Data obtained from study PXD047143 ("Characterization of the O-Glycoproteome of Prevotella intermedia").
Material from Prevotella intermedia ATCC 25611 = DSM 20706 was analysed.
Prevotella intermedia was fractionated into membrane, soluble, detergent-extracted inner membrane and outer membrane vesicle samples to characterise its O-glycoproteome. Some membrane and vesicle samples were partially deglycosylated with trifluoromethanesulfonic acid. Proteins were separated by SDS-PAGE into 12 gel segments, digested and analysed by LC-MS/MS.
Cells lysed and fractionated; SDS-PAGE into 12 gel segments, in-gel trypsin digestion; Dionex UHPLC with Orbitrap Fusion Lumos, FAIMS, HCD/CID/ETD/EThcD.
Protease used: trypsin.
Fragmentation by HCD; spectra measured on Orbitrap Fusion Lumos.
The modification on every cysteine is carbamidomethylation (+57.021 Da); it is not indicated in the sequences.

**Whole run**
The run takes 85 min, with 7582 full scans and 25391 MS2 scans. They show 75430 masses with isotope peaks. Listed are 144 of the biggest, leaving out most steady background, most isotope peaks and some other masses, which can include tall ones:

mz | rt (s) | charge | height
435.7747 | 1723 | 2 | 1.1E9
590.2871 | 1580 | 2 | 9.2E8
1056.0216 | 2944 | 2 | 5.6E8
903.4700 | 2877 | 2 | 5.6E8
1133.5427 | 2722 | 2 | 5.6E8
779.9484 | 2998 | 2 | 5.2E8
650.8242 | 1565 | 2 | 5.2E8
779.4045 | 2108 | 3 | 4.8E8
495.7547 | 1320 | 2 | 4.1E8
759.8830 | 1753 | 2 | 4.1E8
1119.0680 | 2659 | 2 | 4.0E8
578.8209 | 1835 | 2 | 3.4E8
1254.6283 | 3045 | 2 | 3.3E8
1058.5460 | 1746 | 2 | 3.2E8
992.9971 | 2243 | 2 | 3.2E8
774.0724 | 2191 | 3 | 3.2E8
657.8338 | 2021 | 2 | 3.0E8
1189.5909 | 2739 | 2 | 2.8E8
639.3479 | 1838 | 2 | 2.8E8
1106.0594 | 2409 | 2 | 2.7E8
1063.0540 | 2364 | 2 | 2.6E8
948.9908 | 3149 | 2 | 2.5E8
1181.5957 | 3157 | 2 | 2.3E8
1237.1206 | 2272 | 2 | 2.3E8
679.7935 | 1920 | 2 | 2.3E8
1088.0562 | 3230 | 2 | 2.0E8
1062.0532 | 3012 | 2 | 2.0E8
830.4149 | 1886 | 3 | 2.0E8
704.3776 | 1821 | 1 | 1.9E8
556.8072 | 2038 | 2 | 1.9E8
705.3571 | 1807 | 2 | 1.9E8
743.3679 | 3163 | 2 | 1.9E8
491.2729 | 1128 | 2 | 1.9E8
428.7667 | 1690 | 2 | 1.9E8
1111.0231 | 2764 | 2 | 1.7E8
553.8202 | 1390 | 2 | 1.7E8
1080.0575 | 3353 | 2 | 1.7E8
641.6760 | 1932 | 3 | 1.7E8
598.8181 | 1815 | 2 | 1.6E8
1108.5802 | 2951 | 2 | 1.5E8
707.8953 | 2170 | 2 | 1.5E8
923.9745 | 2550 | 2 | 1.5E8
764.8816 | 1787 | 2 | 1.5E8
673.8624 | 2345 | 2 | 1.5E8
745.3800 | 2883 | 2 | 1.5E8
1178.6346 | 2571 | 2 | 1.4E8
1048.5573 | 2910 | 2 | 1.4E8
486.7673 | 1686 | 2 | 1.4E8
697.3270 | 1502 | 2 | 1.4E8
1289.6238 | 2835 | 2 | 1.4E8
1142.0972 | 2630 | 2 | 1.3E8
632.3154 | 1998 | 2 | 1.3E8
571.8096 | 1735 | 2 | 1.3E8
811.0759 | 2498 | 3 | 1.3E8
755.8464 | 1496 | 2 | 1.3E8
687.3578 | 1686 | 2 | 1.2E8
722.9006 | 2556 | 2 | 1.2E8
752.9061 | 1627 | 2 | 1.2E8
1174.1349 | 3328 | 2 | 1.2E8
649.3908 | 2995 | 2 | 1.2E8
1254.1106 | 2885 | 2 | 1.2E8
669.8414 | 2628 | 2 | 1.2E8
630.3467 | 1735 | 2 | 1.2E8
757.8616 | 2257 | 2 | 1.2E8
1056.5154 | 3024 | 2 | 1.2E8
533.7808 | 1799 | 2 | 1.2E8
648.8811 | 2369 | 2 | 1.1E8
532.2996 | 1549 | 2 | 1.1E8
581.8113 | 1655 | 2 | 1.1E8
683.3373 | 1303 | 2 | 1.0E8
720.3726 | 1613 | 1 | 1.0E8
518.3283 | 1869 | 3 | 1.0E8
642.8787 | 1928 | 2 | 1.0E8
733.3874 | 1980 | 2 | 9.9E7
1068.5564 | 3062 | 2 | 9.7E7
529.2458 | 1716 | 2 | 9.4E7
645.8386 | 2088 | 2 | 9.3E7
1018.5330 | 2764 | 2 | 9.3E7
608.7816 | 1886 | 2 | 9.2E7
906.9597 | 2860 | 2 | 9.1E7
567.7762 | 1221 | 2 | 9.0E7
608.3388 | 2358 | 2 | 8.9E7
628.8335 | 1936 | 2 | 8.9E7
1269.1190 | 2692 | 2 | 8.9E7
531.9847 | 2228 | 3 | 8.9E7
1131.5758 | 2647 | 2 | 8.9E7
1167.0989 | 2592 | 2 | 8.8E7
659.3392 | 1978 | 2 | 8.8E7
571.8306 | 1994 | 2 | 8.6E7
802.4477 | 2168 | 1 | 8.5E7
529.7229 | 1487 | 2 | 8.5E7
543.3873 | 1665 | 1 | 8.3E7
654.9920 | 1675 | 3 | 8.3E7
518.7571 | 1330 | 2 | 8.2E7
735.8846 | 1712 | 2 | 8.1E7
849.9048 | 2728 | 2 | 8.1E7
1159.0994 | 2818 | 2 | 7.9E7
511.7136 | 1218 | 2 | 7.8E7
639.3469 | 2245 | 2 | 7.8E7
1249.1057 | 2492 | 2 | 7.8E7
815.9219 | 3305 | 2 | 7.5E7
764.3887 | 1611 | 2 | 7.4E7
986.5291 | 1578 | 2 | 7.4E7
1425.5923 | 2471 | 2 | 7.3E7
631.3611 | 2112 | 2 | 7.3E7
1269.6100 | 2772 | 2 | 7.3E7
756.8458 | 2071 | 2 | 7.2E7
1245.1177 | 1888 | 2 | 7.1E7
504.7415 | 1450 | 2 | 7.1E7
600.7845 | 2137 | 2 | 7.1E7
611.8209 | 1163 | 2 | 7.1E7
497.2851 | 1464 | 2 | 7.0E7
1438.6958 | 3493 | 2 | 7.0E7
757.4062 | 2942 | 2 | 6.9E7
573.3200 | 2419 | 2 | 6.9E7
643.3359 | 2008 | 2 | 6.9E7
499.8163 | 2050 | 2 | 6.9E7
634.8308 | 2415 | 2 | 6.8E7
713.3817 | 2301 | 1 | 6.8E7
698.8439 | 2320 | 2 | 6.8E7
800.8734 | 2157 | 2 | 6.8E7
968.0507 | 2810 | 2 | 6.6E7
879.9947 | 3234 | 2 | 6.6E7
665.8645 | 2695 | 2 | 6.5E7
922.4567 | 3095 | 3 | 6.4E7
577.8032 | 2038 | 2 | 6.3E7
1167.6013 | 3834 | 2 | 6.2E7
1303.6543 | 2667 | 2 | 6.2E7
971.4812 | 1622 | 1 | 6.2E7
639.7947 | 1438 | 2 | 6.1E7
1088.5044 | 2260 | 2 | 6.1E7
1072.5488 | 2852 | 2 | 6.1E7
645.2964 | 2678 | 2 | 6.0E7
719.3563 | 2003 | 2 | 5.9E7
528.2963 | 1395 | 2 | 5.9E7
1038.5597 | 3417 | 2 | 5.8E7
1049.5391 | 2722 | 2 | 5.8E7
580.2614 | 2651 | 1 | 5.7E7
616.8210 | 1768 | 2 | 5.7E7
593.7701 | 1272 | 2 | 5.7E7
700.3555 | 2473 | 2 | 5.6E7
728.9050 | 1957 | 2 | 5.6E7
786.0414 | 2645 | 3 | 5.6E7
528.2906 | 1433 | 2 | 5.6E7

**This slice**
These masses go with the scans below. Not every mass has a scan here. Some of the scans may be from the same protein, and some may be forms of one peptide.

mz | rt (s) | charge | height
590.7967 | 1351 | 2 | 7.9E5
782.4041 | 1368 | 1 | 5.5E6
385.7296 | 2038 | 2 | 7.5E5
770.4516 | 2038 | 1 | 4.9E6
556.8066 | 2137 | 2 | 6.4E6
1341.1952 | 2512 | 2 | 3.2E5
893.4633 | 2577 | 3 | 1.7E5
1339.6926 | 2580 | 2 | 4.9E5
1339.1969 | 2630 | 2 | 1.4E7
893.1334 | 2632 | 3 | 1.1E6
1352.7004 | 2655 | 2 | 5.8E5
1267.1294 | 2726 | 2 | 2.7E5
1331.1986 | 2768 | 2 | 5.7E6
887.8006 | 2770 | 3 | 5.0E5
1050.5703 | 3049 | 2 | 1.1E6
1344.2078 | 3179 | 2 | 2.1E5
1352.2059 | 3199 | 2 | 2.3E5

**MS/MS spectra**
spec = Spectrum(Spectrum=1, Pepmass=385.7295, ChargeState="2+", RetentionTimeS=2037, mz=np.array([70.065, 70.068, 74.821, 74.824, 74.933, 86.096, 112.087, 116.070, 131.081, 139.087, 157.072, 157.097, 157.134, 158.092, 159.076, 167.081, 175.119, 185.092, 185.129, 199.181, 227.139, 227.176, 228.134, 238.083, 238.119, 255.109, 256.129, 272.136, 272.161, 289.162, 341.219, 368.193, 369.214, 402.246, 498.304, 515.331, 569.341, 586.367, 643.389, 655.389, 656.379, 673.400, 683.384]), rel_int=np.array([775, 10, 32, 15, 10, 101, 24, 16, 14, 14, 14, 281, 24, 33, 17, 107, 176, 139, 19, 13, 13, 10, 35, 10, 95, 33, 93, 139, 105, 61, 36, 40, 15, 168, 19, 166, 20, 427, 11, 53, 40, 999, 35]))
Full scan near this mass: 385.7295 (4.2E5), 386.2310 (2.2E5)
Proposed sequence: PSAIINR, firm
From: Uncharacterized protein (CTM62_06570, A0A2D3L754)
Fragment annotation: y1 (175.119) | y2 (289.162) | y3 (402.246) | y4 (515.331) | y5 (586.367) | y6 (673.400) | b2 (185.092) | b3 (256.129) | b4 (369.214) | y1-NH3 (158.092) | y2-NH3 (272.136) | y4-NH3 (498.304) | y5-NH3 (569.341) | y6-H2O (655.389) | y6-NH3 (656.379) | b2-H2O (167.081) | b3-H2O (238.119) | a2 (157.097) | a3 (228.134) | a4 (341.219) | int SA-CO (131.081) | int AI-CO (157.134) | int SA (159.076) | int AI (185.129) | int II-CO (199.181) | int II (227.176) | int SAI (272.161) | P immonium (70.065) | L/I immonium (86.096) | R-NH3 immonium (112.087)

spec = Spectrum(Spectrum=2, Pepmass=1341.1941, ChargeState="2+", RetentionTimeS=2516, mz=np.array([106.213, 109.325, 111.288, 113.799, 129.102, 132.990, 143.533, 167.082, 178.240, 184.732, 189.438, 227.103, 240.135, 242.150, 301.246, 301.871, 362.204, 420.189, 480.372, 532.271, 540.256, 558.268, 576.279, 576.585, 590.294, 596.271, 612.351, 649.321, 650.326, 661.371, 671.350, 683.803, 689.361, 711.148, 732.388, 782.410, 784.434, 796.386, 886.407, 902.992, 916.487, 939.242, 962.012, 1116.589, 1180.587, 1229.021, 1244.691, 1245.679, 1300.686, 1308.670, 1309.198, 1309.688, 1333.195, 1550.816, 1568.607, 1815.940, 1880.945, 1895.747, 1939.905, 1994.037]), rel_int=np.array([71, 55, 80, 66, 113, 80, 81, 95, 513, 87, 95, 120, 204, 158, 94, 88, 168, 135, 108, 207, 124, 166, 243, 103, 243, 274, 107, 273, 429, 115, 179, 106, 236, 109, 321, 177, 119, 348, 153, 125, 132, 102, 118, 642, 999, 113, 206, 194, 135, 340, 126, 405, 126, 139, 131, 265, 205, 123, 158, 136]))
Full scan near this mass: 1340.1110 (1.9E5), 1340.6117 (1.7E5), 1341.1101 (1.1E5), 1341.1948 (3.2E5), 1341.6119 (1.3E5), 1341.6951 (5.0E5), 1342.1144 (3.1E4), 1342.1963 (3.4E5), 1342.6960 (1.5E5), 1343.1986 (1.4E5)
Proposed sequence: VSAW(kyn)AGIINSELQKPTSVSLSM(ox)TNK, tentative
From: Uncharacterized protein (CTM62_06570, A0A2D3L754), if the peptide is right
Fragment annotation: y3 (362.204) | y5 (596.271) | y7 (796.386) | y11 (1180.587) | b6 (576.279) | b7 (689.361) | b9 (916.487) | y1-H2O (129.102) | y5-CH4SO (532.271) | y7-CH4SO (732.388) | y11-CH4SO (1116.589) | y12-CH4SO (1244.691) | y17-CH4SO (1815.940) | b3-H2O (240.135) | b6-H2O (558.268) | b7-H2O (671.350) | b8-H2O (784.434) | a7 (661.371) | prec-CH4SO²⁺ (1309.198) | int AGI (242.150) | int SAW(kyn)A (420.189)

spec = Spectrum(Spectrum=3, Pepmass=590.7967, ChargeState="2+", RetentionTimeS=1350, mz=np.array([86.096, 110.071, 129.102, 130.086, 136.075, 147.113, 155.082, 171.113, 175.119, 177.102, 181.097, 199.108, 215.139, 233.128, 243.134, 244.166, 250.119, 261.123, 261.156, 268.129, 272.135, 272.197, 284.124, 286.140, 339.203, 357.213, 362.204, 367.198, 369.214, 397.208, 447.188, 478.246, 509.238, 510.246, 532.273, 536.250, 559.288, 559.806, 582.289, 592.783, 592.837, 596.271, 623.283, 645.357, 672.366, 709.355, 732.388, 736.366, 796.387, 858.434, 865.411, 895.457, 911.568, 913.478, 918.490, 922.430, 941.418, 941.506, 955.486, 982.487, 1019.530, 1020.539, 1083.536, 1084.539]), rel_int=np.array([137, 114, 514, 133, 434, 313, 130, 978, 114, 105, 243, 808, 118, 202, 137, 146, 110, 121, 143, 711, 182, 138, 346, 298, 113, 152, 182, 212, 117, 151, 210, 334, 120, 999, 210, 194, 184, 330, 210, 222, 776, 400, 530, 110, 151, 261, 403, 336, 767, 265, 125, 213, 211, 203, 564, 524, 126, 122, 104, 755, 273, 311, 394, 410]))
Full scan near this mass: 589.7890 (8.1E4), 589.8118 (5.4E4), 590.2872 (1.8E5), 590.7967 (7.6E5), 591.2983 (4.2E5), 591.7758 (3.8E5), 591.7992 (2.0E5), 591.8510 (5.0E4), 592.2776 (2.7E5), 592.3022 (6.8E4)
Proposed sequence: PTSVSLSM(ox)TNK, firm
From: Uncharacterized protein (CTM62_06570, A0A2D3L754)
Fragment annotation: y1 (147.113) | y2 (261.156) | y3 (362.204) | y4 (509.238) | y5 (596.271) | y6 (709.355) | y7 (796.387) | y8 (895.457) | y9 (982.487) | y10 (1083.536) | b2 (199.108) | b3 (286.140) | y1-H2O (129.102) | y1-NH3 (130.086) | y5-CH4SO (532.273) | y6-CH4SO (645.357) | y7-CH4SO (732.388) | y9-CH4SO (918.490) | b2-H2O (181.097) | b3-H2O (268.129) | b4-H2O (367.198) | a2 (171.113) | prec-NH3²⁺ (582.289) | L/I immonium (86.096) | y10 13C (1084.539)

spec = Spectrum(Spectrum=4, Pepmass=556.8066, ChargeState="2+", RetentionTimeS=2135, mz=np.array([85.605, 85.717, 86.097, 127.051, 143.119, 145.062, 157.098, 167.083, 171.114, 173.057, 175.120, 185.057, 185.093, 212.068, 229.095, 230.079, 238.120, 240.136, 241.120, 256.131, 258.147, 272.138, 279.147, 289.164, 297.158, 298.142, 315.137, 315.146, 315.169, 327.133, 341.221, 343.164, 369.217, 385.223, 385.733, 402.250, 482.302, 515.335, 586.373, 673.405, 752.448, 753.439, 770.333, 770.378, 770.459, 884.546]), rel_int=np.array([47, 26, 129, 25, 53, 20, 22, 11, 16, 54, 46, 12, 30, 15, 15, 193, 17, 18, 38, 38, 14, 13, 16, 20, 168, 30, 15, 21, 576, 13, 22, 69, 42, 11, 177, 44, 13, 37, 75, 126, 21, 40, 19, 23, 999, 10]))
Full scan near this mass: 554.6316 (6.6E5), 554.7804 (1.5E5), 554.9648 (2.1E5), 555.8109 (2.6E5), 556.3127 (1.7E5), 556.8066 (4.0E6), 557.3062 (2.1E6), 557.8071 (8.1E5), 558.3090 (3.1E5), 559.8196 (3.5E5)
Against scan 1, the neutral mass is about 342.15 Da heavier. Shared peaks include that scan's y1, y2, y3, y4, y5 and y6.
Proposed sequence: GDGIPSAIINR, firm
From: Uncharacterized protein (CTM62_06570, A0A2D3L754)
Fragment annotation: y1 (175.120) | y2 (289.164) | y3 (402.250) | y4 (515.335) | y5 (586.373) | y6 (673.405) | y7 (770.459) | y7²⁺ (385.733) | b2 (173.057) | b3 (230.079) | b4 (343.164) | y2-NH3 (272.138) | y3-NH3 (385.223) | y7-H2O (752.448) | y7-NH3 (753.439) | b3-H2O (212.068) | a2 (145.062) | a4 (315.169) | int GI-CO (143.119) | int PS-CO (157.098) | int PS-H2O (167.083) | int GI (171.114) | int PS (185.093) | int PSA-H2O (238.120) | int PSA (256.131) | int IIN (341.221) | int IPSA (369.217) | int PSAII (482.302) | L/I immonium (86.097)

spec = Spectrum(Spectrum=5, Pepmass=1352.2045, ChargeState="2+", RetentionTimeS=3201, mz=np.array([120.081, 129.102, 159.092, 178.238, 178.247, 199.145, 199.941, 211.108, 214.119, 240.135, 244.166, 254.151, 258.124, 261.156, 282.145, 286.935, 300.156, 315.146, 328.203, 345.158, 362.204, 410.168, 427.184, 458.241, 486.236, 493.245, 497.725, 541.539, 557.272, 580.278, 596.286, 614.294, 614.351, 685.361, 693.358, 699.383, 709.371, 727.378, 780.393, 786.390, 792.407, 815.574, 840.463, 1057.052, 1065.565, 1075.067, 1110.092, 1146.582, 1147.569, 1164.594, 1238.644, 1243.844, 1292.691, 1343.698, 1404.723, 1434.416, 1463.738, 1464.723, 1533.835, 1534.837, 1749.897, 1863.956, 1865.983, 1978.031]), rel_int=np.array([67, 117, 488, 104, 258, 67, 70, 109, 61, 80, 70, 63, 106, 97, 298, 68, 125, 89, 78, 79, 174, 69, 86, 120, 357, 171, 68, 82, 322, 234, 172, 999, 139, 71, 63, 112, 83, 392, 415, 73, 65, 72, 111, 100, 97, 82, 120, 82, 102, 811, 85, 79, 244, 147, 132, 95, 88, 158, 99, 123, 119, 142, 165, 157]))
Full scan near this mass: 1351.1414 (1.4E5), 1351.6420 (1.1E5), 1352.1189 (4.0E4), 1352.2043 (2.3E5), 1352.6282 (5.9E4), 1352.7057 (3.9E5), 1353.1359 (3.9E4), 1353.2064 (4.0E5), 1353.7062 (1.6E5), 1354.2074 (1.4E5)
Proposed sequence: (ac)-VSAWAGIINSELQKPTSVSLSMTNK, good
From: Uncharacterized protein (CTM62_06570, A0A2D3L754)
Fragment annotation: y2 (261.156) | y3 (362.204) | y4 (493.245) | y5 (580.278) | y6 (693.358) | y7 (780.393) | y11 (1164.594) | y12 (1292.691) | y14 (1533.835) | y16 (1749.897) | y17 (1863.956) | b3 (300.156) | b4 (486.236) | b5 (557.272) | b6 (614.294) | b7 (727.378) | b8 (840.463) | y1-H2O (129.102) | y11-H2O (1146.582) | y11-NH3 (1147.569) | y20-NH3²⁺ (1065.565) | b2-H2O (211.108) | b3-H2O (282.145) | b6-H2O (596.286) | b7-H2O (709.371) | a4 (458.241) | a7 (699.383) | prec-NH3²⁺ (1343.698) | int AW (258.124) | int WAG (315.146) | int SAW (345.158) | W immonium (159.092) | y14 13C (1534.837)

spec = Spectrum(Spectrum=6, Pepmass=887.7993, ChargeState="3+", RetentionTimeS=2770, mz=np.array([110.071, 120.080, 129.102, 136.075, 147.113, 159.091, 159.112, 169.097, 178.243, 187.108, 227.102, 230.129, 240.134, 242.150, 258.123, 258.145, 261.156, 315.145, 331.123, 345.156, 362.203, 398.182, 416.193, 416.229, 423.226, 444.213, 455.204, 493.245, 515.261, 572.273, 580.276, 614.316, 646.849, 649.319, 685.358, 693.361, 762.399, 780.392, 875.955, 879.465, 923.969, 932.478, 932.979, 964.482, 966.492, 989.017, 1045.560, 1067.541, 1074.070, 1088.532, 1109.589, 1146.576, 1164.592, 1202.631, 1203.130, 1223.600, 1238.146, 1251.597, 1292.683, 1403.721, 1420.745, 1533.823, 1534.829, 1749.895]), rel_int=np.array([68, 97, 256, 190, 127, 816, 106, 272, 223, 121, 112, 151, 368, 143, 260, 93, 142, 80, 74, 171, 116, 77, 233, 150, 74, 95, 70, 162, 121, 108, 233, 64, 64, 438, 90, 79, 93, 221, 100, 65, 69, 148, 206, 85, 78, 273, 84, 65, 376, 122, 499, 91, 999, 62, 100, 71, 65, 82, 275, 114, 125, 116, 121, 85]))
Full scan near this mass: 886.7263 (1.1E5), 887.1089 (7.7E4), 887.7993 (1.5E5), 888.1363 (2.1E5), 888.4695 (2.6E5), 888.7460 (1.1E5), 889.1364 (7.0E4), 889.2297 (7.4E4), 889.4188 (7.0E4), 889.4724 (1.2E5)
Compared with scan 5, the neutral mass is about 42.02 Da lighter. Shared peaks include scan 5's y4, y5, y6, y7, y11, y12, y14 and y16. Moved by the same mass: scan 5's b3 to 258.145, b5 to 515.261.
Proposed sequence: VSAWAGIINSELQKPTSVSLSMTNK, firm
From: Uncharacterized protein (CTM62_06570, A0A2D3L754)
Fragment annotation: y1 (147.113) | y2 (261.156) | y3 (362.203) | y4 (493.245) | y5 (580.276) | y6 (693.361) | y7 (780.392) | y8 (879.465) | y9 (966.492) | y10 (1067.541) | y11 (1164.592) | y12 (1292.683) | y12²⁺ (646.849) | y13 (1420.745) | y14 (1533.823) | y16 (1749.895) | y17²⁺ (932.478) | y18²⁺ (989.017) | y19²⁺ (1045.560) | y20²⁺ (1074.070) | y21²⁺ (1109.589) | y22²⁺ (1202.631) | y23²⁺ (1238.146) | b2 (187.108) | b3 (258.145) | b5 (515.261) | y1-H2O (129.102) | y11-H2O (1146.576) | y13-NH3 (1403.721) | y17-NH3²⁺ (923.969) | b2-H2O (169.097) | b3-H2O (240.134) | a2 (159.112) | int AW-CO (230.129) | int LQ (242.150) | int AW (258.123) | int WAG (315.145) | int NSE (331.123) | int SAW (345.156) | int SAWA (416.193) | W immonium (159.091) | y17²⁺ 13C (932.979) | y22²⁺ 13C (1203.130) | y14 13C (1534.829)

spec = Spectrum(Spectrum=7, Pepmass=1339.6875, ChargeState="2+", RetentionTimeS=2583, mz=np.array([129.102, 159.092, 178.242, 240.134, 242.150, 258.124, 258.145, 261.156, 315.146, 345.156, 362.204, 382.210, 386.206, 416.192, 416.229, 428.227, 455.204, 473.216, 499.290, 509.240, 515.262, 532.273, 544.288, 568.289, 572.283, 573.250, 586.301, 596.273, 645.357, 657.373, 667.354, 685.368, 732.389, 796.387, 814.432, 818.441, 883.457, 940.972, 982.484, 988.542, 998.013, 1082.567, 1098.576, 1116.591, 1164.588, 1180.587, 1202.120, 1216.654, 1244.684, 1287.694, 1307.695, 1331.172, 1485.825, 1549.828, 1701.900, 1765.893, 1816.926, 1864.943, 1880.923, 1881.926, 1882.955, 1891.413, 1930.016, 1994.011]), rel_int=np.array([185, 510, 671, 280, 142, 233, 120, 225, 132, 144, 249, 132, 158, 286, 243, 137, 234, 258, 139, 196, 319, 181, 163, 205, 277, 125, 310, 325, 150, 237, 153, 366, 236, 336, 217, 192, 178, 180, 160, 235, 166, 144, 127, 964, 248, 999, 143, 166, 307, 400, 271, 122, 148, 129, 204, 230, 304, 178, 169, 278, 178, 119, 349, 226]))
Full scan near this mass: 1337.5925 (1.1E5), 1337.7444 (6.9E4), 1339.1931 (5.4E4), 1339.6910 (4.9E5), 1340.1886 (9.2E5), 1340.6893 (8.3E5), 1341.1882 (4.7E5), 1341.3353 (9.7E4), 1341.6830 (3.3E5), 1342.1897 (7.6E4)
Against scan 6, the neutral mass is about 16.98 Da heavier. Recurring here: scan 6's b3, b5, y2 and y3. Shifted by that mass, divided by the ion's charge: that scan's y17²⁺ to 940.972, y20²⁺ to 1082.567.
Proposed sequence: VSAWAGIIN(deam)SELQKPTSVSLSM(ox)TNK, firm
From: Uncharacterized protein (CTM62_06570, A0A2D3L754)
Fragment annotation: y2 (261.156) | y3 (362.204) | y4 (509.240) | y5 (596.273) | y7 (796.387) | y9 (982.484) | y11 (1180.587) | y14 (1549.828) | y16 (1765.893) | y16²⁺ (883.457) | y17 (1880.923) | y17²⁺ (940.972) | y18 (1994.011) | y20²⁺ (1082.567) | b3 (258.145) | b5 (515.262) | b6 (572.283) | b7 (685.368) | y1-H2O (129.102) | y5-CH4SO (532.273) | y6-CH4SO (645.357) | y7-CH4SO (732.389) | y11-CH4SO (1116.591) | y12-CH4SO (1244.684) | y14-CH4SO (1485.825) | y16-CH4SO (1701.900) | y17-CH4SO (1816.926) | y18-CH4SO (1930.016) | y22-H2O²⁺ (1202.120) | b3-H2O (240.134) | b7-H2O (667.354) | a6 (544.288) | a7 (657.373) | prec-CH4SO²⁺ (1307.695) | prec-NH3²⁺ (1331.172) | int AGI (242.150) | int WAG (315.146) | int SAW (345.156) | int SAWA (416.192) | int WAGI (428.227) | int ELQK (499.290) | W immonium (159.092) | y17 13C (1881.926)

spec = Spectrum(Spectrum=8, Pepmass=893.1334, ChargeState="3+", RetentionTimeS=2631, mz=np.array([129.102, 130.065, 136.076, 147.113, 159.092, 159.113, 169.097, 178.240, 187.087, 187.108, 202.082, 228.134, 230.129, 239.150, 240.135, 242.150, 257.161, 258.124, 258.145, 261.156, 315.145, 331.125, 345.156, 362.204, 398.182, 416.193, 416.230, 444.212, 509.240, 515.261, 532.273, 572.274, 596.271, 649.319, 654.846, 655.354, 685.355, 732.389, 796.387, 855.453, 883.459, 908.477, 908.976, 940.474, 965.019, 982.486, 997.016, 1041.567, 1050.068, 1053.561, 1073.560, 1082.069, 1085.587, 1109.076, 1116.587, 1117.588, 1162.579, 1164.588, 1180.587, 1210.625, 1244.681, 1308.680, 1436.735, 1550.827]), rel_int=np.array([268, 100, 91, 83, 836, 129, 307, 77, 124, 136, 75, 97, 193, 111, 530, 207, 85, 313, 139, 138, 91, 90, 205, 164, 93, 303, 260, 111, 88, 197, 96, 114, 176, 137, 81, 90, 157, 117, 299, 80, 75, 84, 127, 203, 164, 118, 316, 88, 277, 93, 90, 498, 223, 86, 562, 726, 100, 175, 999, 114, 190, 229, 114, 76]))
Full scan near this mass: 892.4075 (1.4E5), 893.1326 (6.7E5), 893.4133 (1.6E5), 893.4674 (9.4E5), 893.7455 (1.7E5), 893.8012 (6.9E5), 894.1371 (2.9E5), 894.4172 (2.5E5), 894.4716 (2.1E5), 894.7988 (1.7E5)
Compared with scan 7, the neutral mass is about 0.98 Da lighter. Recurring here: scan 7's y2, y3, y4, y5, y7, y9, y11 and y16²⁺. Moved by the same mass, divided by the ion's charge: that scan's y17²⁺ to 940.474, y20²⁺ to 1082.069.
Proposed sequence: VSAWAGIINSELQKPTSVSLSM(ox)TNK, firm
From: Uncharacterized protein (CTM62_06570, A0A2D3L754)
Fragment annotation: y1 (147.113) | y2 (261.156) | y3 (362.204) | y4 (509.240) | y5 (596.271) | y7 (796.387) | y9 (982.486) | y11 (1180.587) | y12 (1308.680) | y12²⁺ (654.846) | y13 (1436.735) | y16²⁺ (883.459) | y17²⁺ (940.474) | y18²⁺ (997.016) | y19²⁺ (1053.561) | y20²⁺ (1082.069) | y21²⁺ (1117.588) | y22²⁺ (1210.625) | b2 (187.108) | b3 (258.145) | b5 (515.261) | b20²⁺ (1041.567) | y1-H2O (129.102) | y5-CH4SO (532.273) | y7-CH4SO (732.389) | y11-CH4SO (1116.587) | y11-H2O (1162.579) | y12-CH4SO (1244.681) | y17-CH4SO²⁺ (908.477) | y18-CH4SO²⁺ (965.019) | y20-CH4SO²⁺ (1050.068) | y20-NH3²⁺ (1073.560) | y21-CH4SO²⁺ (1085.587) | y21-NH3²⁺ (1109.076) | b2-H2O (169.097) | b3-H2O (240.135) | a2 (159.113) | int NS (202.082) | int IN (228.134) | int AW-CO (230.129) | int LQ (242.150) | int QK (257.161) | int AW (258.124) | int WAG (315.145) | int NSE (331.125) | int SAW (345.156) | int SAWA (416.193) | int INSE (444.212) | W immonium (159.092) | y17-CH4SO²⁺ 13C (908.976)

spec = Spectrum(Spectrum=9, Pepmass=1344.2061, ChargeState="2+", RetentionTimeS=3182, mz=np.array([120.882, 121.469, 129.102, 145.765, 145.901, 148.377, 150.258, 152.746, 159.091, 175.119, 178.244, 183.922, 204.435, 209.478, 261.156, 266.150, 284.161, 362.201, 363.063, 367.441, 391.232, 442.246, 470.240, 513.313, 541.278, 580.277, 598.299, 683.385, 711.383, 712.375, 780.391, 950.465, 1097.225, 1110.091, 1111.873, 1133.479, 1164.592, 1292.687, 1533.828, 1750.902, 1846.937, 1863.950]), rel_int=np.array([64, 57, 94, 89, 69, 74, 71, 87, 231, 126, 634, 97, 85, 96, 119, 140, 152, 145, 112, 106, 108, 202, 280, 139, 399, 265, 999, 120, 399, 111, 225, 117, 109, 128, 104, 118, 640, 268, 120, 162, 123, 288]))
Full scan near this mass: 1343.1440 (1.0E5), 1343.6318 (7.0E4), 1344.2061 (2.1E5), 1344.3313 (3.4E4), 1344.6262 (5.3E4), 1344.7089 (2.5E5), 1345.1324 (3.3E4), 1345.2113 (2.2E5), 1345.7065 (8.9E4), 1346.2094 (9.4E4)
Relative to scan 6, the neutral mass is about 26.02 Da heavier. Shared peaks include that scan's y2, y3, y5, y7, y11, y12 and y14. Moved by the same mass: scan 6's b3 to 284.161, b5 to 541.278.
Proposed sequence: (+26)-VSAWAGIINSELQKPTSVSLSMTNK, good
From: Uncharacterized protein (CTM62_06570, A0A2D3L754)
Fragment annotation: y2 (261.156) | y3 (362.201) | y5 (580.277) | y7 (780.391) | y11 (1164.592) | y12 (1292.687) | y14 (1533.828) | y17 (1863.950) | b3 (284.161) | b4 (470.240) | b5 (541.278) | b6 (598.299) | b7 (711.383) | y1-H2O (129.102) | y17-NH3 (1846.937) | b3-H2O (266.150) | a4 (442.246) | a7 (683.385) | W immonium (159.091)

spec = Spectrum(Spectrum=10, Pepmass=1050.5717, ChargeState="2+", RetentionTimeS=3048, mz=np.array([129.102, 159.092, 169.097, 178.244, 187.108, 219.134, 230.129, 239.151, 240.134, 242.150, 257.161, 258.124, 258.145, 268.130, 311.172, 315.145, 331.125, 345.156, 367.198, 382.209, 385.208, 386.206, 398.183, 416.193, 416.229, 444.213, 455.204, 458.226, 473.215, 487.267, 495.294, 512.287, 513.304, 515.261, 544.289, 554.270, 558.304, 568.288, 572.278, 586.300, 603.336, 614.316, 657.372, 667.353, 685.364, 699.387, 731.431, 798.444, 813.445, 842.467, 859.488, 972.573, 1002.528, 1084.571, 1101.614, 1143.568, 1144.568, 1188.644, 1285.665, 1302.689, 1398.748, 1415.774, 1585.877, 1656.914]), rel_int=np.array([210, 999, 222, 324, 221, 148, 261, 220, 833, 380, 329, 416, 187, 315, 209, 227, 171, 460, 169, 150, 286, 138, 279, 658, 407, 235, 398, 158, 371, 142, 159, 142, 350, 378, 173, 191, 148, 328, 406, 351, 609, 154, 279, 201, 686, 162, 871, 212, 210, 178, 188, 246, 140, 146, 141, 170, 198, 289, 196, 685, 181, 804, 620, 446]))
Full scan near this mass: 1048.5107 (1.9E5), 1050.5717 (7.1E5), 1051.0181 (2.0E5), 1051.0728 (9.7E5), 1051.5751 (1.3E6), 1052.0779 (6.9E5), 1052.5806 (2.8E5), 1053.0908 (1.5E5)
Against scan 6, the neutral mass is about 561.25 Da lighter. Shared peaks include scan 6's b2, b3 and b5. Shifted by that mass: scan 6's y11 to 603.336 (y6 here), y12 to 731.431 (y7 here), y13 to 859.488 (y8 here), y14 to 972.573 (y9 here), y16 to 1188.644 (y11 here).
Proposed sequence: VSAWAGIINSELQKPTSVSL, firm
From: Uncharacterized protein (CTM62_06570, A0A2D3L754)
Fragment annotation: y2 (219.134) | y6 (603.336) | y7 (731.431) | y8 (859.488) | y9 (972.573) | y10 (1101.614) | y11 (1188.644) | y12 (1302.689) | y13 (1415.774) | y15 (1585.877) | y16 (1656.914) | b2 (187.108) | b3 (258.145) | b5 (515.261) | b6 (572.278) | b7 (685.364) | b8 (798.444) | y8-NH3 (842.467) | y12-NH3 (1285.665) | y13-NH3 (1398.748) | y13-H2O²⁺ (699.387) | b2-H2O (169.097) | b3-H2O (240.134) | b6-H2O (554.270) | b7-H2O (667.353) | a5 (487.267) | a6 (544.289) | a7 (657.372) | int AW-CO (230.129) | int LQ (242.150) | int QK (257.161) | int AW (258.124) | int WAG (315.145) | int NSE (331.125) | int SAW (345.156) | int PTSV (385.208) | int SAWA (416.193) | int SELQ (458.226) | W immonium (159.092)

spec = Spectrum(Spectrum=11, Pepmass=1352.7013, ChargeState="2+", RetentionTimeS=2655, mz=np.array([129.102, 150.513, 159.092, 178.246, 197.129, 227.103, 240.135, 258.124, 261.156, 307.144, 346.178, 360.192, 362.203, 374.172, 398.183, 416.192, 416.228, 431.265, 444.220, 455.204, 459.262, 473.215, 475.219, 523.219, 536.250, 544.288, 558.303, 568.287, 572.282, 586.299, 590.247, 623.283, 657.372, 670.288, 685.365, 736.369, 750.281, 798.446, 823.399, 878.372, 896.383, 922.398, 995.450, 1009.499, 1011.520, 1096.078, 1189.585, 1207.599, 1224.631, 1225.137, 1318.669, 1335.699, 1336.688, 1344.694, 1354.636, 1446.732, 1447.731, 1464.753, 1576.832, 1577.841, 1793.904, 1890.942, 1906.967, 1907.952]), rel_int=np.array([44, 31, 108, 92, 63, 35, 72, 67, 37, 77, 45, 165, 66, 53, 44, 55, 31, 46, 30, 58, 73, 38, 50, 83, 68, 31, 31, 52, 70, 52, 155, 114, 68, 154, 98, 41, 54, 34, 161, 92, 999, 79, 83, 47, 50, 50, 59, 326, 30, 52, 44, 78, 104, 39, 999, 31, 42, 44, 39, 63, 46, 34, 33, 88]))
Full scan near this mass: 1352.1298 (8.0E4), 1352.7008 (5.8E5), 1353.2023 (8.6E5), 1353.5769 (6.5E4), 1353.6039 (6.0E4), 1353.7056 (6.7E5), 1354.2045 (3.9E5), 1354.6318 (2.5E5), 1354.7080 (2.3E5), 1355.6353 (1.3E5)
Proposed sequence: not identified

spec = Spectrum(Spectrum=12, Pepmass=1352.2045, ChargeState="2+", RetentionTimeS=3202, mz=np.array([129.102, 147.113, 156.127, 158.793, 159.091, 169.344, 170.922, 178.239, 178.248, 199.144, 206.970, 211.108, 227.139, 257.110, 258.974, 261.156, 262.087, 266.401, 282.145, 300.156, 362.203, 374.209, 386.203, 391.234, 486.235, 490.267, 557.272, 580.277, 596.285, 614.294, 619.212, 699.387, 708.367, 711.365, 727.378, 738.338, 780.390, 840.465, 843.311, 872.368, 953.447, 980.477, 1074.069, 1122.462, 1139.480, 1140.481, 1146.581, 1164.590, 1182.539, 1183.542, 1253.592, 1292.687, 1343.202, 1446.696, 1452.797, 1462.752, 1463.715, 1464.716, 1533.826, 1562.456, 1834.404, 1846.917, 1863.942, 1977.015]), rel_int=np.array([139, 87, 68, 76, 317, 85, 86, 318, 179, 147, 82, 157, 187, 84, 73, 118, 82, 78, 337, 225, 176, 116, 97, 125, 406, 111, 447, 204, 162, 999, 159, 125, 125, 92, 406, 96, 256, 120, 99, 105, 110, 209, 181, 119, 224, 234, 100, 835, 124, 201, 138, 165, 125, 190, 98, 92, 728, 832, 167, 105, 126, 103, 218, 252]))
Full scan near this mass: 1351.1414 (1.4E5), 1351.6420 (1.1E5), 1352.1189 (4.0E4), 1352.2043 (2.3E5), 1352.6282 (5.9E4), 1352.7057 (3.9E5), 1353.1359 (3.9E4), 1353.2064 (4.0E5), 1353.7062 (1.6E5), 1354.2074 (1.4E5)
Same precursor as scan 5 and at about the same time. Recurring here: scan 5's y2, y3, y5, y7, y11, y12, y14 and y17.
Proposed sequence: (ac)-VSAWAGIINSELQKPTSVSLSMTNK, good
From: Uncharacterized protein (CTM62_06570, A0A2D3L754)
Fragment annotation: y1 (147.113) | y2 (261.156) | y3 (362.203) | y5 (580.277) | y7 (780.390) | y11 (1164.590) | y12 (1292.687) | y14 (1533.826) | y17 (1863.942) | y18 (1977.015) | y20²⁺ (1074.069) | b3 (300.156) | b4 (486.235) | b5 (557.272) | b6 (614.294) | b7 (727.378) | b8 (840.465) | y1-H2O (129.102) | y11-H2O (1146.581) | y17-NH3 (1846.917) | b2-H2O (211.108) | b3-H2O (282.145) | b6-H2O (596.285) | a7 (699.387) | prec-H2O²⁺ (1343.202) | W immonium (159.091)

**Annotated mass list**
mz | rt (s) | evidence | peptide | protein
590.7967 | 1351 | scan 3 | PTSVSLSM(ox)TNK | Uncharacterized protein (A0A2D3L754)
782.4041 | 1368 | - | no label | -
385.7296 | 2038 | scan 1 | PSAIINR | Uncharacterized protein (A0A2D3L754)
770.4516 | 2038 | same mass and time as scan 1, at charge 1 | PSAIINR | Uncharacterized protein (A0A2D3L754)
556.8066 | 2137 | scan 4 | GDGIPSAIINR | Uncharacterized protein (A0A2D3L754)
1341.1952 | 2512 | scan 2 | VSAW(kyn)AGIINSELQKPTSVSLSM(ox)TNK (only a guess) | Uncharacterized protein (A0A2D3L754), if the peptide is right
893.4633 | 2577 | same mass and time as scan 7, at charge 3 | VSAWAGIIN(deam)SELQKPTSVSLSM(ox)TNK | Uncharacterized protein (A0A2D3L754)
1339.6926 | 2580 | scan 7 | VSAWAGIIN(deam)SELQKPTSVSLSM(ox)TNK | Uncharacterized protein (A0A2D3L754)
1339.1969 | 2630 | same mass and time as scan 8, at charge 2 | VSAWAGIINSELQKPTSVSLSM(ox)TNK | Uncharacterized protein (A0A2D3L754)
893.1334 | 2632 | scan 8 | VSAWAGIINSELQKPTSVSLSM(ox)TNK | Uncharacterized protein (A0A2D3L754)
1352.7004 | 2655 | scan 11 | no label | -
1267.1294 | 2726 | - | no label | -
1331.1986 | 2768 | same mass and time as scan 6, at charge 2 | VSAWAGIINSELQKPTSVSLSMTNK | Uncharacterized protein (A0A2D3L754)
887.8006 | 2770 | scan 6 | VSAWAGIINSELQKPTSVSLSMTNK | Uncharacterized protein (A0A2D3L754)
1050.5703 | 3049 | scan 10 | VSAWAGIINSELQKPTSVSL | Uncharacterized protein (A0A2D3L754)
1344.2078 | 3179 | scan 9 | (+26)-VSAWAGIINSELQKPTSVSLSMTNK | Uncharacterized protein (A0A2D3L754)
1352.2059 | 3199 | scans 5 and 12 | (ac)-VSAWAGIINSELQKPTSVSLSMTNK | Uncharacterized protein (A0A2D3L754)

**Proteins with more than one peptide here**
- Scans 1, 3, 4, 5, 6, 7, 8, 9, 10 and 12: 5 peptides of Uncharacterized protein (CTM62_06570, A0A2D3L754). These scans cover residues 101-111 and 118-142 of its 255 residues. Scan 2 may belong here too.